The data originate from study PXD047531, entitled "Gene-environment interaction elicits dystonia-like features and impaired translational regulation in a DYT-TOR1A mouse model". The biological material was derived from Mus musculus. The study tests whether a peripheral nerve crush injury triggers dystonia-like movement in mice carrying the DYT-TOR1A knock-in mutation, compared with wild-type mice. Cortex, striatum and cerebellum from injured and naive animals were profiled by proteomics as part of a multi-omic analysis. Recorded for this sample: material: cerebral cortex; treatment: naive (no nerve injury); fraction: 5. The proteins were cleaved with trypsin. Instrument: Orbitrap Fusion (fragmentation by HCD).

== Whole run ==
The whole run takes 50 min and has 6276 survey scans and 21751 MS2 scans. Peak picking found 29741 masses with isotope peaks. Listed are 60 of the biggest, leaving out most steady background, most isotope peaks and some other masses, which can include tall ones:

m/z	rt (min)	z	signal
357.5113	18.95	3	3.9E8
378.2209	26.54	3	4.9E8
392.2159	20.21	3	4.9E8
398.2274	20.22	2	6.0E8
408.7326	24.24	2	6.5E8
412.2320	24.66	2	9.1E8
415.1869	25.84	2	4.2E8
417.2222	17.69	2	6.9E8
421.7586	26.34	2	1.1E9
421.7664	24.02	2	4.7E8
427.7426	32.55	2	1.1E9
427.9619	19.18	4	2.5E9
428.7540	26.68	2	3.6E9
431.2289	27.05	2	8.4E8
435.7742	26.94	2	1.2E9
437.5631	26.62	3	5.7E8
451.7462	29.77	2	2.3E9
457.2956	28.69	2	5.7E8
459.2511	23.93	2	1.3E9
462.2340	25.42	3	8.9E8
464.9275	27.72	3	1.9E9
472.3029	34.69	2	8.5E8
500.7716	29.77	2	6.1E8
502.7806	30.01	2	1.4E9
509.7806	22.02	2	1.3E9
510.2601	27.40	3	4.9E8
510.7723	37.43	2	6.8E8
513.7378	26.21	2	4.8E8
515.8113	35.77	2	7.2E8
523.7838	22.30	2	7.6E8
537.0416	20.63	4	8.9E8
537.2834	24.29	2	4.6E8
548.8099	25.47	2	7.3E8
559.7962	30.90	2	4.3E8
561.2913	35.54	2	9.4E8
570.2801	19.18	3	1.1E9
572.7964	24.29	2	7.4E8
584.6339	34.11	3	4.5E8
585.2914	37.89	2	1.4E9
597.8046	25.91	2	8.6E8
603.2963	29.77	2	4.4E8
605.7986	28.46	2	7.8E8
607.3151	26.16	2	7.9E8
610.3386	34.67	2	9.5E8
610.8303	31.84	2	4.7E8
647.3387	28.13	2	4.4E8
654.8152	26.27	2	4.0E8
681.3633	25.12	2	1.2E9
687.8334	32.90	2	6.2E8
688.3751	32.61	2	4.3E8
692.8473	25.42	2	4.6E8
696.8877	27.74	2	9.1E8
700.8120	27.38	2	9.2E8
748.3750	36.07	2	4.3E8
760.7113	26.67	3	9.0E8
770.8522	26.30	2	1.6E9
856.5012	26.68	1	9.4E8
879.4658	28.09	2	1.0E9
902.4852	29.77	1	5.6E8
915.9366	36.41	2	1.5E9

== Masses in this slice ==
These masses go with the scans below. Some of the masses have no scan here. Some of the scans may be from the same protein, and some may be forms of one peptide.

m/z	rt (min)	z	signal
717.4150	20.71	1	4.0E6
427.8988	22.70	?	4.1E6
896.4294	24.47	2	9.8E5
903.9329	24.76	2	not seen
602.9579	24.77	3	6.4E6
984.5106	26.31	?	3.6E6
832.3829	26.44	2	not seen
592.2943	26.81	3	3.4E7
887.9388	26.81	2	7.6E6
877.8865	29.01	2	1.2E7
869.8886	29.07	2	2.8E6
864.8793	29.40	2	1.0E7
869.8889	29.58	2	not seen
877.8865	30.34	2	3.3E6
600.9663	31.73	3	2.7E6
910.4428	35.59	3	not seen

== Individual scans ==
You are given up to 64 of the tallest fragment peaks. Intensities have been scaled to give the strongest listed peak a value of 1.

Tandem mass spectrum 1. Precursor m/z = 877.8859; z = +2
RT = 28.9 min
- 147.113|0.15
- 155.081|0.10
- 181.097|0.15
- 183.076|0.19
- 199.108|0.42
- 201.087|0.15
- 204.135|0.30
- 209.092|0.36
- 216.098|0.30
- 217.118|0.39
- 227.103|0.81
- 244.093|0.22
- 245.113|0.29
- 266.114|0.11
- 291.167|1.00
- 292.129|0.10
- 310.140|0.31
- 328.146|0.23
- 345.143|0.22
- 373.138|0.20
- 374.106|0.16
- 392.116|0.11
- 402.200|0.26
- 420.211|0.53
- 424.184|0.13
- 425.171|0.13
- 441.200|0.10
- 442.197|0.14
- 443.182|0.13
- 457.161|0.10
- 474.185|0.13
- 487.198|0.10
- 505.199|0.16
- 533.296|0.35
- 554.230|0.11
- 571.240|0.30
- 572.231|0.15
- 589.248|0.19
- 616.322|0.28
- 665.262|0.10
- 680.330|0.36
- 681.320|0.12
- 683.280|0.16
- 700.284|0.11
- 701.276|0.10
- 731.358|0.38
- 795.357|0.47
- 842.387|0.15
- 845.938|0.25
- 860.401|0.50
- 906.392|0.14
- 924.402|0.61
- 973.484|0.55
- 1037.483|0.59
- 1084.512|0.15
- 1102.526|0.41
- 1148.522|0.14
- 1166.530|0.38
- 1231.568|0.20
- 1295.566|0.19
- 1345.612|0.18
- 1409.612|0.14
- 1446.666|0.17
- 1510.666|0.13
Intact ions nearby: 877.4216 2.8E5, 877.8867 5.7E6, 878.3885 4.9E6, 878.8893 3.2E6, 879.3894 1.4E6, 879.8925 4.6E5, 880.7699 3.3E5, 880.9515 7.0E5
Possible identities:
* (+42.01)-TTTNEELEDM(+15.99)LESGK, 0.60
Protein: Syntaxin-1B (Stx1b, P61264), if the peptide is right
Assignments: 147.113 = y1+; 204.135 = y2+; 291.167 = y3+; 420.211 = y4+; 533.296 = y5+; 680.330 = y6+; 795.357 = y7+; 924.402 = y8+; 1037.483 = y9+; 1166.530 = y10+; 1295.566 = y11+; 1409.612 = y12+; 1510.666 = y13+; 245.113 = b2+; 589.248 = b5+; 402.200 = y4-H2O+; 731.358 = y7-CH4SO+; 860.401 = y8-CH4SO+; 906.392 = y8-H2O+; 973.484 = y9-CH4SO+; 1102.526 = y10-CH4SO+; 1148.522 = y10-H2O+; 1231.568 = y11-CH4SO+; 1345.612 = y12-CH4SO+; 1446.666 = y13-CH4SO+; 227.103 = b2-H2O+; 442.197 = b4-H2O+; 443.182 = b4-NH3+; 571.240 = b5-H2O+; 700.284 = b6-H2O+; 217.118 = a2+; 216.098 = internal-TN; 244.093 = internal-NE; 345.143 = internal-TNE; 373.138 = internal-NEE; 392.116 = internal-EDM(+15.99); 474.185 = internal-TNEE; 505.199 = internal-LEDM(+15.99)

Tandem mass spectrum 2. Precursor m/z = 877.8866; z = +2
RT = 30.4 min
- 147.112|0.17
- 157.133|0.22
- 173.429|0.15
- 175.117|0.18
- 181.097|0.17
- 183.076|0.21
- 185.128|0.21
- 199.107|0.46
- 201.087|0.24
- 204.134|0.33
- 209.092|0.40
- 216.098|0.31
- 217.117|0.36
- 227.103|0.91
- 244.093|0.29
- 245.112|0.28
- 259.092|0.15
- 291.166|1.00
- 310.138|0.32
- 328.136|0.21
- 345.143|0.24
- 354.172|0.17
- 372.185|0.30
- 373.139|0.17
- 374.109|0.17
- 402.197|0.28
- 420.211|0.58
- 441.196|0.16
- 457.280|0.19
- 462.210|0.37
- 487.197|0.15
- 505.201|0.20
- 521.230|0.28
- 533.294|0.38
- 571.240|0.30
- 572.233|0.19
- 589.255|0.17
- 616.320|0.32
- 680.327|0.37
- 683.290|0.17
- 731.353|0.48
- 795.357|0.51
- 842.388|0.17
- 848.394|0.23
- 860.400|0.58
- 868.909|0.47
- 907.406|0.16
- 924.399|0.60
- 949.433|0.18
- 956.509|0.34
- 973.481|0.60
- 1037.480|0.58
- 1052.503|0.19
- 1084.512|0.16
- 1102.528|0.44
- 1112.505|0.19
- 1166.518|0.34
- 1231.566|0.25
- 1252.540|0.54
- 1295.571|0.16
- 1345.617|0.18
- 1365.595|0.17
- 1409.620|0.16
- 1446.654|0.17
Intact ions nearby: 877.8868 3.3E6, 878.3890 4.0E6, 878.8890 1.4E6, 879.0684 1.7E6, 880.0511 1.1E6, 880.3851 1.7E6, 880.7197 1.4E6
Possible identities:
* (+42.01)-TTTNEELEDM(+15.99)LESGK, 0.85
Protein: Syntaxin-1B (Stx1b, P61264)
Assignments: 147.112 = y1+; 204.134 = y2+; 291.166 = y3+; 420.211 = y4+; 533.294 = y5+; 680.327 = y6+; 795.357 = y7+; 924.399 = y8+; 1037.480 = y9+; 1166.518 = y10+; 1295.571 = y11+; 1409.620 = y12+; 245.112 = b2+; 589.255 = b5+; 402.197 = y4-H2O+; 731.353 = y7-CH4SO+; 860.400 = y8-CH4SO+; 973.481 = y9-CH4SO+; 1102.528 = y10-CH4SO+; 1231.566 = y11-CH4SO+; 1345.617 = y12-CH4SO+; 1446.654 = y13-CH4SO+; 227.103 = b2-H2O+; 571.240 = b5-H2O+; 217.117 = a2+; 345.143 = internal-TNE

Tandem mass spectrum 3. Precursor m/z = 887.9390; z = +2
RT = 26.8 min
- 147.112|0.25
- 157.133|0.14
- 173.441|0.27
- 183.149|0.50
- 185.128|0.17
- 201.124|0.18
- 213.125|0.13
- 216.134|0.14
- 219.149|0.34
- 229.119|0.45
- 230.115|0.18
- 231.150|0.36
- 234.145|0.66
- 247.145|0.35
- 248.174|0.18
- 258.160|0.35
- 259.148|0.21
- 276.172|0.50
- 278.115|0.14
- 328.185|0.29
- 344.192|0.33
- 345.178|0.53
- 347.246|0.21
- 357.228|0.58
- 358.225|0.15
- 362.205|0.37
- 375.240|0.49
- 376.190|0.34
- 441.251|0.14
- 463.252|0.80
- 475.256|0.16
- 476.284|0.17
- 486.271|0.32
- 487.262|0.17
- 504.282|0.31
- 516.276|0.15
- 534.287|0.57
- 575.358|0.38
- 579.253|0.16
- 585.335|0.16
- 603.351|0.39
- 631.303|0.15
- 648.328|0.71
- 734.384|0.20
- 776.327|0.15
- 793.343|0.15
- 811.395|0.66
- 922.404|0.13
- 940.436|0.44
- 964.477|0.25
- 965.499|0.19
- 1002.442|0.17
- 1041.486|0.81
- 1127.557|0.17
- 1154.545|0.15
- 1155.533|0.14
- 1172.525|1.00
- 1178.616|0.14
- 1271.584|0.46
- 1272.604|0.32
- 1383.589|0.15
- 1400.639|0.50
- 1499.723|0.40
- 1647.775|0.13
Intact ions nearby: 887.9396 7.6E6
Possible identities:
* KFVEVMTEYNATQSK, 0.99
Protein: Syntaxin-1B (Stx1b, P61264)
Assignments: 147.112 = y1+; 234.145 = y2+; 362.205 = y3+; 463.252 = y4+; 534.287 = y5+; 648.328 = y6+; 811.395 = y7+; 940.436 = y8+; 1041.486 = y9+; 1172.525 = y10+; 1271.584 = y11+; 1400.639 = y12+; 1499.723 = y13+; 276.172 = b2+; 375.240 = b3+; 504.282 = b4+; 603.351 = b5+; 734.384 = b6+; 964.477 = b8+; 1127.557 = b9+; 216.134 = y2-H2O+; 344.192 = y3-H2O+; 345.178 = y3-NH3+; 516.276 = y5-H2O+; 631.303 = y6-NH3+; 1383.589 = y12-NH3+; 258.160 = b2-H2O+; 259.148 = b2-NH3+; 357.228 = b3-H2O+; 486.271 = b4-H2O+; 487.262 = b4-NH3+; 585.335 = b5-H2O+; 248.174 = a2+; 347.246 = a3+; 476.284 = a4+; 575.358 = a5+; 201.124 = internal-VE-CO; 219.149 = internal-FV-CO; 229.119 = internal-VE; 230.115 = internal-TQ; 247.145 = internal-FV; 278.115 = internal-YN; 328.185 = internal-VEV; 376.190 = internal-FVE; 475.256 = internal-FVEV

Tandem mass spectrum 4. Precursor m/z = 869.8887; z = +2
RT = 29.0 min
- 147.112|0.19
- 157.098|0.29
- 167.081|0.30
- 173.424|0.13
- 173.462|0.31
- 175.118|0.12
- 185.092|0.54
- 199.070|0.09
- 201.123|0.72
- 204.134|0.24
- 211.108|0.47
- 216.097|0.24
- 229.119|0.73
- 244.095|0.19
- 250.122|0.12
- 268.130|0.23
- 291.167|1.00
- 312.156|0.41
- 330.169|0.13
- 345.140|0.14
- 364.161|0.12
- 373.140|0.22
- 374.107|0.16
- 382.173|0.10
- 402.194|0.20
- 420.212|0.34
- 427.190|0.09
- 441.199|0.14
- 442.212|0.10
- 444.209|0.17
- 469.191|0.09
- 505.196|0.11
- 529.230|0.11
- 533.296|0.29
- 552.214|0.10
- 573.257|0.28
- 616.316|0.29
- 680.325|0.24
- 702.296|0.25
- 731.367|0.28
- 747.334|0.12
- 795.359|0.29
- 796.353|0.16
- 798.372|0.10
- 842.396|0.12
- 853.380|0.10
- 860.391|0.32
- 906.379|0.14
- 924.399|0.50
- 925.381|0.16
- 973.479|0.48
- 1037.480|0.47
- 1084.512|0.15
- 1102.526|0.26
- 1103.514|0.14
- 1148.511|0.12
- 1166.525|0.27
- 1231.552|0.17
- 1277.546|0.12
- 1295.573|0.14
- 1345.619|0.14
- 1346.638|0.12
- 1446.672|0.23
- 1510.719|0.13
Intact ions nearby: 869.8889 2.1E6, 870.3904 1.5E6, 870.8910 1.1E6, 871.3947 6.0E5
Relative to scan 2, the neutral mass is about 16.00 Da lighter. Shared peaks include that scan's y4+, y5+, y6+, y7+, y8+, y9+, y10+ and y11+. Moved by the same mass: scan 2's b2+ to 229.119, b5+ to 573.257.
Possible identities:
* (+26.02)-TTTNEELEDM(+15.99)LESGK, 0.90
Protein: Syntaxin-1B (Stx1b, P61264)
Assignments: 147.112 = y1+; 204.134 = y2+; 291.167 = y3+; 420.212 = y4+; 533.296 = y5+; 680.325 = y6+; 795.359 = y7+; 924.399 = y8+; 1037.480 = y9+; 1166.525 = y10+; 1295.573 = y11+; 229.119 = b2+; 330.169 = b3+; 444.209 = b4+; 573.257 = b5+; 702.296 = b6+; 402.194 = y4-H2O+; 906.379 = y8-H2O+; 973.479 = y9-CH4SO+; 1102.526 = y10-CH4SO+; 1148.511 = y10-H2O+; 1277.546 = y11-H2O+; 1345.619 = y12-CH4SO+; 747.334 = y13-NH3++; 211.108 = b2-H2O+; 312.156 = b3-H2O+; 427.190 = b4-NH3+; 201.123 = a2+; 216.097 = internal-TN; 244.095 = internal-NE; 345.140 = internal-TNE; 505.196 = internal-LEDM(+15.99)

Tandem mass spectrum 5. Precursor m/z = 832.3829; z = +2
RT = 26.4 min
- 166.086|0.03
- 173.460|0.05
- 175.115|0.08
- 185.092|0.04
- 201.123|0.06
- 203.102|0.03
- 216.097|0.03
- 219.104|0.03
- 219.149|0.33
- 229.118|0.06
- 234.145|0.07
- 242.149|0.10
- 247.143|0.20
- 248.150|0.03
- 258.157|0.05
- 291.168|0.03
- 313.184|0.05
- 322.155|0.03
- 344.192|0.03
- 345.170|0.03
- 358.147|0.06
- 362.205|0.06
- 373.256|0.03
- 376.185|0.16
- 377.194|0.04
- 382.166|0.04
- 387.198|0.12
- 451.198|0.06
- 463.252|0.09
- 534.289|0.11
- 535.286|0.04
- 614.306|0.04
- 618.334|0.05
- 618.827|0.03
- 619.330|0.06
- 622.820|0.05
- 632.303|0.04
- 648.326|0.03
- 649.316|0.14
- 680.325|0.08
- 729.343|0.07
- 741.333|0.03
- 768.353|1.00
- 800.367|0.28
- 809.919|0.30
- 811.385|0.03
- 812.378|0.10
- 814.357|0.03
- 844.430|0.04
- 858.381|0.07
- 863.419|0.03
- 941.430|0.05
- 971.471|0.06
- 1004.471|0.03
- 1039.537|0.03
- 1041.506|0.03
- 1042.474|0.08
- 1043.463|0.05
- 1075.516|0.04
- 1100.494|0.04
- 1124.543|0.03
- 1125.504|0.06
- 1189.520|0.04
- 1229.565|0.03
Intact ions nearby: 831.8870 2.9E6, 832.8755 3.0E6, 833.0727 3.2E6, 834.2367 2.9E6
Against scan 3, the neutral mass is about 111.11 Da lighter. Recurring here: scan 3's y2+, y3+, y4+ and y5+.
Possible identities:
* FVEVM(+15.99)TEYN(+0.98)ATQSK, 0.99
Protein: Syntaxin-1B (Stx1b, P61264)
Assignments: 234.145 = y2+; 362.205 = y3+; 463.252 = y4+; 534.289 = y5+; 649.316 = y6+; 812.378 = y7+; 941.430 = y8+; 1042.474 = y9+; 1189.520 = y10+; 247.143 = b2+; 376.185 = b3+; 344.192 = y3-H2O+; 1125.504 = y10-CH4SO+; 219.149 = a2+

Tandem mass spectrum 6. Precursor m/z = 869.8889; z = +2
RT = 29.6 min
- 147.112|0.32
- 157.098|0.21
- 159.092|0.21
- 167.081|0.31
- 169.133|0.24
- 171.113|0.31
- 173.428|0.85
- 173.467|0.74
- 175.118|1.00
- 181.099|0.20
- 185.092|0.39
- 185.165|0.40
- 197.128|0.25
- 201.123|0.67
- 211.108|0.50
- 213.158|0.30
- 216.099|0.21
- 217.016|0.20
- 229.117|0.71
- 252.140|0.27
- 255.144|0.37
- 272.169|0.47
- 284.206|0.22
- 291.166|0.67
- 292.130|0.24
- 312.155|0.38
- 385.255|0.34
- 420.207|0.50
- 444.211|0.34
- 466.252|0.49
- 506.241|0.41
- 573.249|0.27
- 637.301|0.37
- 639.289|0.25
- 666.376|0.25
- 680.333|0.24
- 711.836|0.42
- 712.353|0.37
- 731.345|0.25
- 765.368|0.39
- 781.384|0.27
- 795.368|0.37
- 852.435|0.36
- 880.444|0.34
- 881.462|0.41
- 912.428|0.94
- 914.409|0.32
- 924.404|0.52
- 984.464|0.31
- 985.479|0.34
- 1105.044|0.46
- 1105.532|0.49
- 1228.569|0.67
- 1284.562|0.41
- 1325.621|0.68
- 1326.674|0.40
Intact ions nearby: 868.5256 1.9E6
The same precursor as scan 4. Shared peaks include scan 4's b4+, b5+, y1+, y3+, y4+, y6+, y7+ and y8+.
Possible identities:
* (+26.02)-TTTNEELEDM(+15.99)LESGK, 0.90
Protein: Syntaxin-1B (Stx1b, P61264)
Assignments: 147.112 = y1+; 291.166 = y3+; 420.207 = y4+; 680.333 = y6+; 795.368 = y7+; 924.404 = y8+; 229.117 = b2+; 444.211 = b4+; 573.249 = b5+; 639.289 = y11-H2O++; 211.108 = b2-H2O+; 312.155 = b3-H2O+; 201.123 = a2+

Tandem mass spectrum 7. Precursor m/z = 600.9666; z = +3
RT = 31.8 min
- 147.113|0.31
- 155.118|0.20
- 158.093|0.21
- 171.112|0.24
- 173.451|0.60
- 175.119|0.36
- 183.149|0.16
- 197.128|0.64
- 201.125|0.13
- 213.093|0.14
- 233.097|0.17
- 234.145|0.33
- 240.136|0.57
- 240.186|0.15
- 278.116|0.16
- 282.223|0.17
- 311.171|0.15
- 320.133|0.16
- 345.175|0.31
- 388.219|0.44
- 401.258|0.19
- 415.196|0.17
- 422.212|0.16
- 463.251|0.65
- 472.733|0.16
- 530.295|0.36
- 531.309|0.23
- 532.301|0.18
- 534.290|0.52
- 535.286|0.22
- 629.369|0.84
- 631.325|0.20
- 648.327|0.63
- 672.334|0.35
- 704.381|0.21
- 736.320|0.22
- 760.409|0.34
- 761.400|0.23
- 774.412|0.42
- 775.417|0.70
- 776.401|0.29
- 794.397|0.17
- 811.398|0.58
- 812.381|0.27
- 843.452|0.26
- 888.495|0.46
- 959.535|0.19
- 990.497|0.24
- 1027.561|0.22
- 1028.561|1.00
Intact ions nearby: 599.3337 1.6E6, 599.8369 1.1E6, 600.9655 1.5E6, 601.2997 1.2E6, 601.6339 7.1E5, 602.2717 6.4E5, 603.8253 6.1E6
Against scan 3, the neutral mass is about 26.01 Da heavier. The peaks in common include that scan's y1+, y2+, y4+, y5+, y6+ and y7+. Moved by the same mass: scan 3's b3+ to 401.258, b4+ to 530.295, b5+ to 629.369, b6+ to 760.409, b8+ to 990.497.
Possible identities:
* (+26.02)-KFVEVMTEYNATQSK, 0.90
Protein: Syntaxin-1B (Stx1b, P61264)
Assignments: 147.113 = y1+; 234.145 = y2+; 463.251 = y4+; 534.290 = y5+; 648.327 = y6+; 811.398 = y7+; 155.118 = b1+; 401.258 = b3+; 530.295 = b4+; 629.369 = b5+; 760.409 = b6+; 990.497 = b8+; 345.175 = y3-NH3+; 843.452 = b7-H2O+; 415.196 = internal-NATQ

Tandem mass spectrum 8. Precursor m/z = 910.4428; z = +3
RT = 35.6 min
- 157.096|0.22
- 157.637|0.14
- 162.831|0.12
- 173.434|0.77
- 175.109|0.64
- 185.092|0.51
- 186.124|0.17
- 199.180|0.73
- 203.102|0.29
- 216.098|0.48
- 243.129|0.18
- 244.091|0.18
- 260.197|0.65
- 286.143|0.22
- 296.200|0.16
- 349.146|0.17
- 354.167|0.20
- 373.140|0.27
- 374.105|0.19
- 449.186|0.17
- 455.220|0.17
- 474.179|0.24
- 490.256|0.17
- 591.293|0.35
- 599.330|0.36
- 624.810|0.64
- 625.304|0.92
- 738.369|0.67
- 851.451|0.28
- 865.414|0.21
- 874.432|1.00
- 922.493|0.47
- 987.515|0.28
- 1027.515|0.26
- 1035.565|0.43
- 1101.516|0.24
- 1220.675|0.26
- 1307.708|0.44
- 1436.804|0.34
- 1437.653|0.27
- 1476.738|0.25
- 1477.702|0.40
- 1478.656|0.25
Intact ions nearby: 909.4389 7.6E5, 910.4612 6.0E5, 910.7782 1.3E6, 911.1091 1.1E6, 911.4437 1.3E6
Possible identities:
* TTTNEELEDM(+15.99)LESGKLAIFTDDIK, 0.90
Protein: Syntaxin-1B (Stx1b, P61264)
Assignments: 260.197 = y2+; 490.256 = y4+; 591.293 = y5+; 738.369 = y6+; 851.451 = y7+; 922.493 = y8+; 1035.565 = y9+; 1220.675 = y11+; 1307.708 = y12+; 1027.515 = y18++; 203.102 = b2+; 185.092 = b2-H2O+; 286.143 = b3-H2O+; 175.109 = a2+; 474.179 = internal-TNEE

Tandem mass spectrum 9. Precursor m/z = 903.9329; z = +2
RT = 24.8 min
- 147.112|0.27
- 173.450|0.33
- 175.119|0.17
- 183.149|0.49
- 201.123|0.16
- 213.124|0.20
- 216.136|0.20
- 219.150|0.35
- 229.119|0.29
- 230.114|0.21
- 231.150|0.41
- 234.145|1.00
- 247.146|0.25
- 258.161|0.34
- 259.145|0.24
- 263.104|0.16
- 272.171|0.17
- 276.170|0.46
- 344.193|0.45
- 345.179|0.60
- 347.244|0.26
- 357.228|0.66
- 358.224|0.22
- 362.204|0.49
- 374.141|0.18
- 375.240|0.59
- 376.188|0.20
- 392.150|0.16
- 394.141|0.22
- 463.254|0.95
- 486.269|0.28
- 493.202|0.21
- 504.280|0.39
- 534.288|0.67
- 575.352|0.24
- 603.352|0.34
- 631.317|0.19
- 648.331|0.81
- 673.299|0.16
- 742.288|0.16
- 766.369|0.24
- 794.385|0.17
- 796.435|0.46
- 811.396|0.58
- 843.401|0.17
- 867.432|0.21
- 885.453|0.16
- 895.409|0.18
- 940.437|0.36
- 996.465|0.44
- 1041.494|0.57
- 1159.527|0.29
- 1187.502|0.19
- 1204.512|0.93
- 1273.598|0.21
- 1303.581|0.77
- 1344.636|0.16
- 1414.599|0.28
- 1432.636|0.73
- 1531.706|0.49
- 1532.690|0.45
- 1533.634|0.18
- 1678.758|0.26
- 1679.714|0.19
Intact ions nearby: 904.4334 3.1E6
Compared with scan 3, the neutral mass is about 31.99 Da heavier. Shared peaks include scan 3's y2+, y3+, y4+, y5+, y6+, y7+, y8+ and y9+. Moved by the same mass: that scan's b6+ to 766.369, b8+ to 996.465, b9+ to 1159.527, y10+ to 1204.512, y11+ to 1303.581.
Possible identities:
* KFVEVM(+31.99)TEYNATQSK, 0.90
Protein: Syntaxin-1B (Stx1b, P61264)
Assignments: 147.112 = y1+; 234.145 = y2+; 362.204 = y3+; 463.254 = y4+; 534.288 = y5+; 648.331 = y6+; 811.396 = y7+; 940.437 = y8+; 1041.494 = y9+; 1204.512 = y10+; 1303.581 = y11+; 1432.636 = y12+; 1531.706 = y13+; 1678.758 = y14+; 276.170 = b2+; 375.240 = b3+; 504.280 = b4+; 603.352 = b5+; 766.369 = b6+; 867.432 = b7+; 996.465 = b8+; 1159.527 = b9+; 1273.598 = b10+; 1344.636 = b11+; 216.136 = y2-H2O+; 344.193 = y3-H2O+; 345.179 = y3-NH3+; 631.317 = y6-NH3+; 1187.502 = y10-NH3+; 1414.599 = y12-H2O+; 258.161 = b2-H2O+; 259.145 = b2-NH3+; 357.228 = b3-H2O+; 486.269 = b4-H2O+; 347.244 = a3+; 575.352 = a5+; 895.409 = p-NH3++; 201.123 = internal-VE-CO; 219.150 = internal-FV-CO; 229.119 = internal-VE; 230.114 = internal-TQ; 247.146 = internal-FV; 263.104 = internal-VM(+31.99); 374.141 = internal-EVM(+31.99)-H2O; 376.188 = internal-FVE; 392.150 = internal-EVM(+31.99)

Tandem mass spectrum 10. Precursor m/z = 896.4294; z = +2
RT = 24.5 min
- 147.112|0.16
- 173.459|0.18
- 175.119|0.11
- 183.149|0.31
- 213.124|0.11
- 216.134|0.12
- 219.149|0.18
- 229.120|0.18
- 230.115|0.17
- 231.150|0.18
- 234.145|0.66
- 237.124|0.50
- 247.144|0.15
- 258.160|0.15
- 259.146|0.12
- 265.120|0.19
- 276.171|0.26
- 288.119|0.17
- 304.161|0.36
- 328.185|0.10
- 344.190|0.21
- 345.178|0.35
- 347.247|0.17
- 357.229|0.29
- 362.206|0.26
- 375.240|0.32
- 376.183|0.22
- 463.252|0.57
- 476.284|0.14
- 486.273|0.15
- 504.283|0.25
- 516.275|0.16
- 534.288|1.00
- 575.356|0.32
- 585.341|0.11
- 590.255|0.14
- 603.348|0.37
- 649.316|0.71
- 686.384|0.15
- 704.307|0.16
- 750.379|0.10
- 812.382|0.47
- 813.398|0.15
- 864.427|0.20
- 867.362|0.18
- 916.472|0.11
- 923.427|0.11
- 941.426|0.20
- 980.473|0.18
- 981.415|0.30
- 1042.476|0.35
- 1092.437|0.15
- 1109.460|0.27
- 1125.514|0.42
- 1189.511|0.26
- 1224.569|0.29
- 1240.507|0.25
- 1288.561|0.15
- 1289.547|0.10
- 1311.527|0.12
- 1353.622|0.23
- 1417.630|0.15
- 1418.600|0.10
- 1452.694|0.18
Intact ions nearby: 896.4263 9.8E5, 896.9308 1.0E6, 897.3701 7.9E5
Relative to scan 5, this peptide measures about 128.09 Da heavier. Recurring here: scan 5's y3+, y4+, y5+, y6+, y7+, y8+, y9+ and y10+. Shifted by that mass: scan 5's b2+ to 375.240 (b3+ here), b3+ to 504.283 (b4+ here).
Possible identities:
* KFVEVM(+15.99)TEYN(+0.98)ATQSK, 0.99
Protein: Syntaxin-1B (Stx1b, P61264)
Assignments: 147.112 = y1+; 234.145 = y2+; 362.206 = y3+; 463.252 = y4+; 534.288 = y5+; 649.316 = y6+; 812.382 = y7+; 941.426 = y8+; 1042.476 = y9+; 1189.511 = y10+; 1288.561 = y11+; 1417.630 = y12+; 276.171 = b2+; 375.240 = b3+; 504.283 = b4+; 603.348 = b5+; 750.379 = b6+; 980.473 = b8+; 216.134 = y2-H2O+; 344.190 = y3-H2O+; 345.178 = y3-NH3+; 516.275 = y5-H2O+; 923.427 = y8-H2O+; 1224.569 = y11-CH4SO+; 1353.622 = y12-CH4SO+; 1452.694 = y13-CH4SO+; 258.160 = b2-H2O+; 259.146 = b2-NH3+; 357.229 = b3-H2O+; 486.273 = b4-H2O+; 585.341 = b5-H2O+; 686.384 = b6-CH4SO+; 1125.514 = b9-H2O+; 347.247 = a3+; 575.356 = a5+; 864.427 = p-CH4SO++; 219.149 = internal-FV-CO; 229.120 = internal-VE; 230.115 = internal-TQ; 247.144 = internal-FV; 288.119 = internal-N(+0.98)AT; 328.185 = internal-VEV

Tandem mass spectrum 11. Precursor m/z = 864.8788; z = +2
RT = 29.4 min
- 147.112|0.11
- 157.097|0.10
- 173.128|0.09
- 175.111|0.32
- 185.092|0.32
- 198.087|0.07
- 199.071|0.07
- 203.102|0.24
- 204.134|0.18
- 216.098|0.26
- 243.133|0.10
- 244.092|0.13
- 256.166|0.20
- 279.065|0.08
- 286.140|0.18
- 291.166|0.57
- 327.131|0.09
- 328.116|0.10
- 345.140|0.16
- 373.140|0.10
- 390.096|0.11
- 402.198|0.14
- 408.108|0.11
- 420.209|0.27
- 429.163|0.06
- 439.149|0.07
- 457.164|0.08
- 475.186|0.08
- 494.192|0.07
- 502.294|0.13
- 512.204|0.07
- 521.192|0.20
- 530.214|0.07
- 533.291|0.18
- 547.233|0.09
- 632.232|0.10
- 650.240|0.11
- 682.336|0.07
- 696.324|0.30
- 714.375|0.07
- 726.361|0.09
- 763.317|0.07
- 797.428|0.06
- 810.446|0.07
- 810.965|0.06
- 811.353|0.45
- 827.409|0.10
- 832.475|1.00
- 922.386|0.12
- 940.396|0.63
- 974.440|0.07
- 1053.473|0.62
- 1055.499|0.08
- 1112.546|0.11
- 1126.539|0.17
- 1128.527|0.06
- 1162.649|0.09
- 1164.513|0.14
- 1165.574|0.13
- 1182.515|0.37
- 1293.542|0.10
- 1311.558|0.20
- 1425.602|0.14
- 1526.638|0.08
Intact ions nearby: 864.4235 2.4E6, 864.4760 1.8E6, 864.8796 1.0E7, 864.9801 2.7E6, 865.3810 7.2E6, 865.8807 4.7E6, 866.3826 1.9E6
Compared with scan 4, this peptide measures about 10.02 Da lighter. Recurring here: that scan's y1+, y2+, y3+, y4+ and y5+.
Possible identities:
* TTTNEELEDM(+31.99)LESGK, 0.90
Protein: Syntaxin-1B (Stx1b, P61264)
Assignments: 147.112 = y1+; 204.134 = y2+; 291.166 = y3+; 420.209 = y4+; 533.291 = y5+; 696.324 = y6+; 811.353 = y7+; 940.396 = y8+; 1053.473 = y9+; 1182.515 = y10+; 1311.558 = y11+; 1425.602 = y12+; 1526.638 = y13+; 203.102 = b2+; 547.233 = b5+; 402.198 = y4-H2O+; 922.386 = y8-H2O+; 1164.513 = y10-H2O+; 1293.542 = y11-H2O+; 185.092 = b2-H2O+; 286.140 = b3-H2O+; 530.214 = b5-NH3+; 198.087 = internal-TN-H2O; 216.098 = internal-TN; 243.133 = internal-EL; 244.092 = internal-NE; 279.065 = internal-DM(+31.99); 327.131 = internal-TNE-H2O; 345.140 = internal-TNE; 390.096 = internal-EDM(+31.99)-H2O; 408.108 = internal-EDM(+31.99); 521.192 = internal-LEDM(+31.99)

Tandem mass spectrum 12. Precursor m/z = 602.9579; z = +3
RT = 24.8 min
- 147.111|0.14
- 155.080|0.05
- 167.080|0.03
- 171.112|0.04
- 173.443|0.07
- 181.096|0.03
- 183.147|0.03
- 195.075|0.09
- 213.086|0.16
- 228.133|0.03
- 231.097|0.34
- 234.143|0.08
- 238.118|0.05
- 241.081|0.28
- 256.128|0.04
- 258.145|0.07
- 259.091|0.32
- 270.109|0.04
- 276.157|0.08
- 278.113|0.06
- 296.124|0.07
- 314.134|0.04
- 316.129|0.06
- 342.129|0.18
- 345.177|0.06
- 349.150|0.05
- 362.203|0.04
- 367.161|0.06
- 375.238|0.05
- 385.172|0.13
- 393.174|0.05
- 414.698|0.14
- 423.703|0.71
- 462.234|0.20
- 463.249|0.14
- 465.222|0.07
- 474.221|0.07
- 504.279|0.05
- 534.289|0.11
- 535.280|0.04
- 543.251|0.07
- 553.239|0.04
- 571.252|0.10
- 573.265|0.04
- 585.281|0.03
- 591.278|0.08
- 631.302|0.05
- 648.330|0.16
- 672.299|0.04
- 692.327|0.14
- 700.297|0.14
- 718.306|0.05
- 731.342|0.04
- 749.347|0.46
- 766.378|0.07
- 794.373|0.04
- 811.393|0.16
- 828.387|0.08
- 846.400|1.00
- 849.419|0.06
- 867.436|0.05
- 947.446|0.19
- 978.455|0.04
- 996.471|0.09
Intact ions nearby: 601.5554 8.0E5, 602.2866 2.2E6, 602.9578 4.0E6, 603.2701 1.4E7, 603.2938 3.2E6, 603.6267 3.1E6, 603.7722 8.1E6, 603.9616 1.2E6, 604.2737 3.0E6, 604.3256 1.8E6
The same neutral mass as scan 9, in a different charge state and at about the same time. Shared peaks include scan 9's b8+, y1+, y2+, y3+, y4+, y5+, y6+ and y7+.
Possible identities:
* KFVEVM(+31.99)TEYNATQSK, 0.90
Protein: Syntaxin-1B (Stx1b, P61264)
Assignments: 147.111 = y1+; 234.143 = y2+; 362.203 = y3+; 463.249 = y4+; 534.289 = y5+; 648.330 = y6+; 811.393 = y7+; 375.238 = b3+; 504.279 = b4+; 766.378 = b6+; 867.436 = b7+; 996.471 = b8+; 345.177 = y3-NH3+; 631.302 = y6-NH3+; 794.373 = y7-NH3+; 749.347 = b6-NH3+; 849.419 = b7-H2O+; 978.455 = b8-H2O+; 349.150 = internal-YNA

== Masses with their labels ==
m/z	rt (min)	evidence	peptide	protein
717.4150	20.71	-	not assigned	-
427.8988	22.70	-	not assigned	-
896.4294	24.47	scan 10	KFVEVM(+15.99)TEYN(+0.98)ATQSK	Stx1b
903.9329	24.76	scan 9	KFVEVM(+31.99)TEYNATQSK	Stx1b
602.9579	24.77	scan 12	KFVEVM(+31.99)TEYNATQSK	Stx1b
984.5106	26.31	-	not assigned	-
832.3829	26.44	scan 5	FVEVM(+15.99)TEYN(+0.98)ATQSK	Stx1b
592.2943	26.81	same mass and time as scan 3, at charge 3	KFVEVMTEYNATQSK	Stx1b
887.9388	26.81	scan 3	KFVEVMTEYNATQSK	Stx1b
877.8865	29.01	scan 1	(+42.01)-TTTNEELEDM(+15.99)LESGK (uncertain)	Stx1b, if the peptide is right
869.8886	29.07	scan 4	(+26.02)-TTTNEELEDM(+15.99)LESGK	Stx1b
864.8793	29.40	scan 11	TTTNEELEDM(+31.99)LESGK	Stx1b
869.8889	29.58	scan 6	(+26.02)-TTTNEELEDM(+15.99)LESGK	Stx1b
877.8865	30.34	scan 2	(+42.01)-TTTNEELEDM(+15.99)LESGK	Stx1b
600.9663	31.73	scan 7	(+26.02)-KFVEVMTEYNATQSK	Stx1b
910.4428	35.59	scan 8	TTTNEELEDM(+15.99)LESGKLAIFTDDIK	Stx1b

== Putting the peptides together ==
- Scans 2, 3, 4, 5, 6, 7, 8, 9, 10, 11 and 12: 4 peptides of Syntaxin-1B (Stx1b, P61264). These scans cover residues 125-139 and 158-181 of its 288 residues. Scan 1 may belong here too.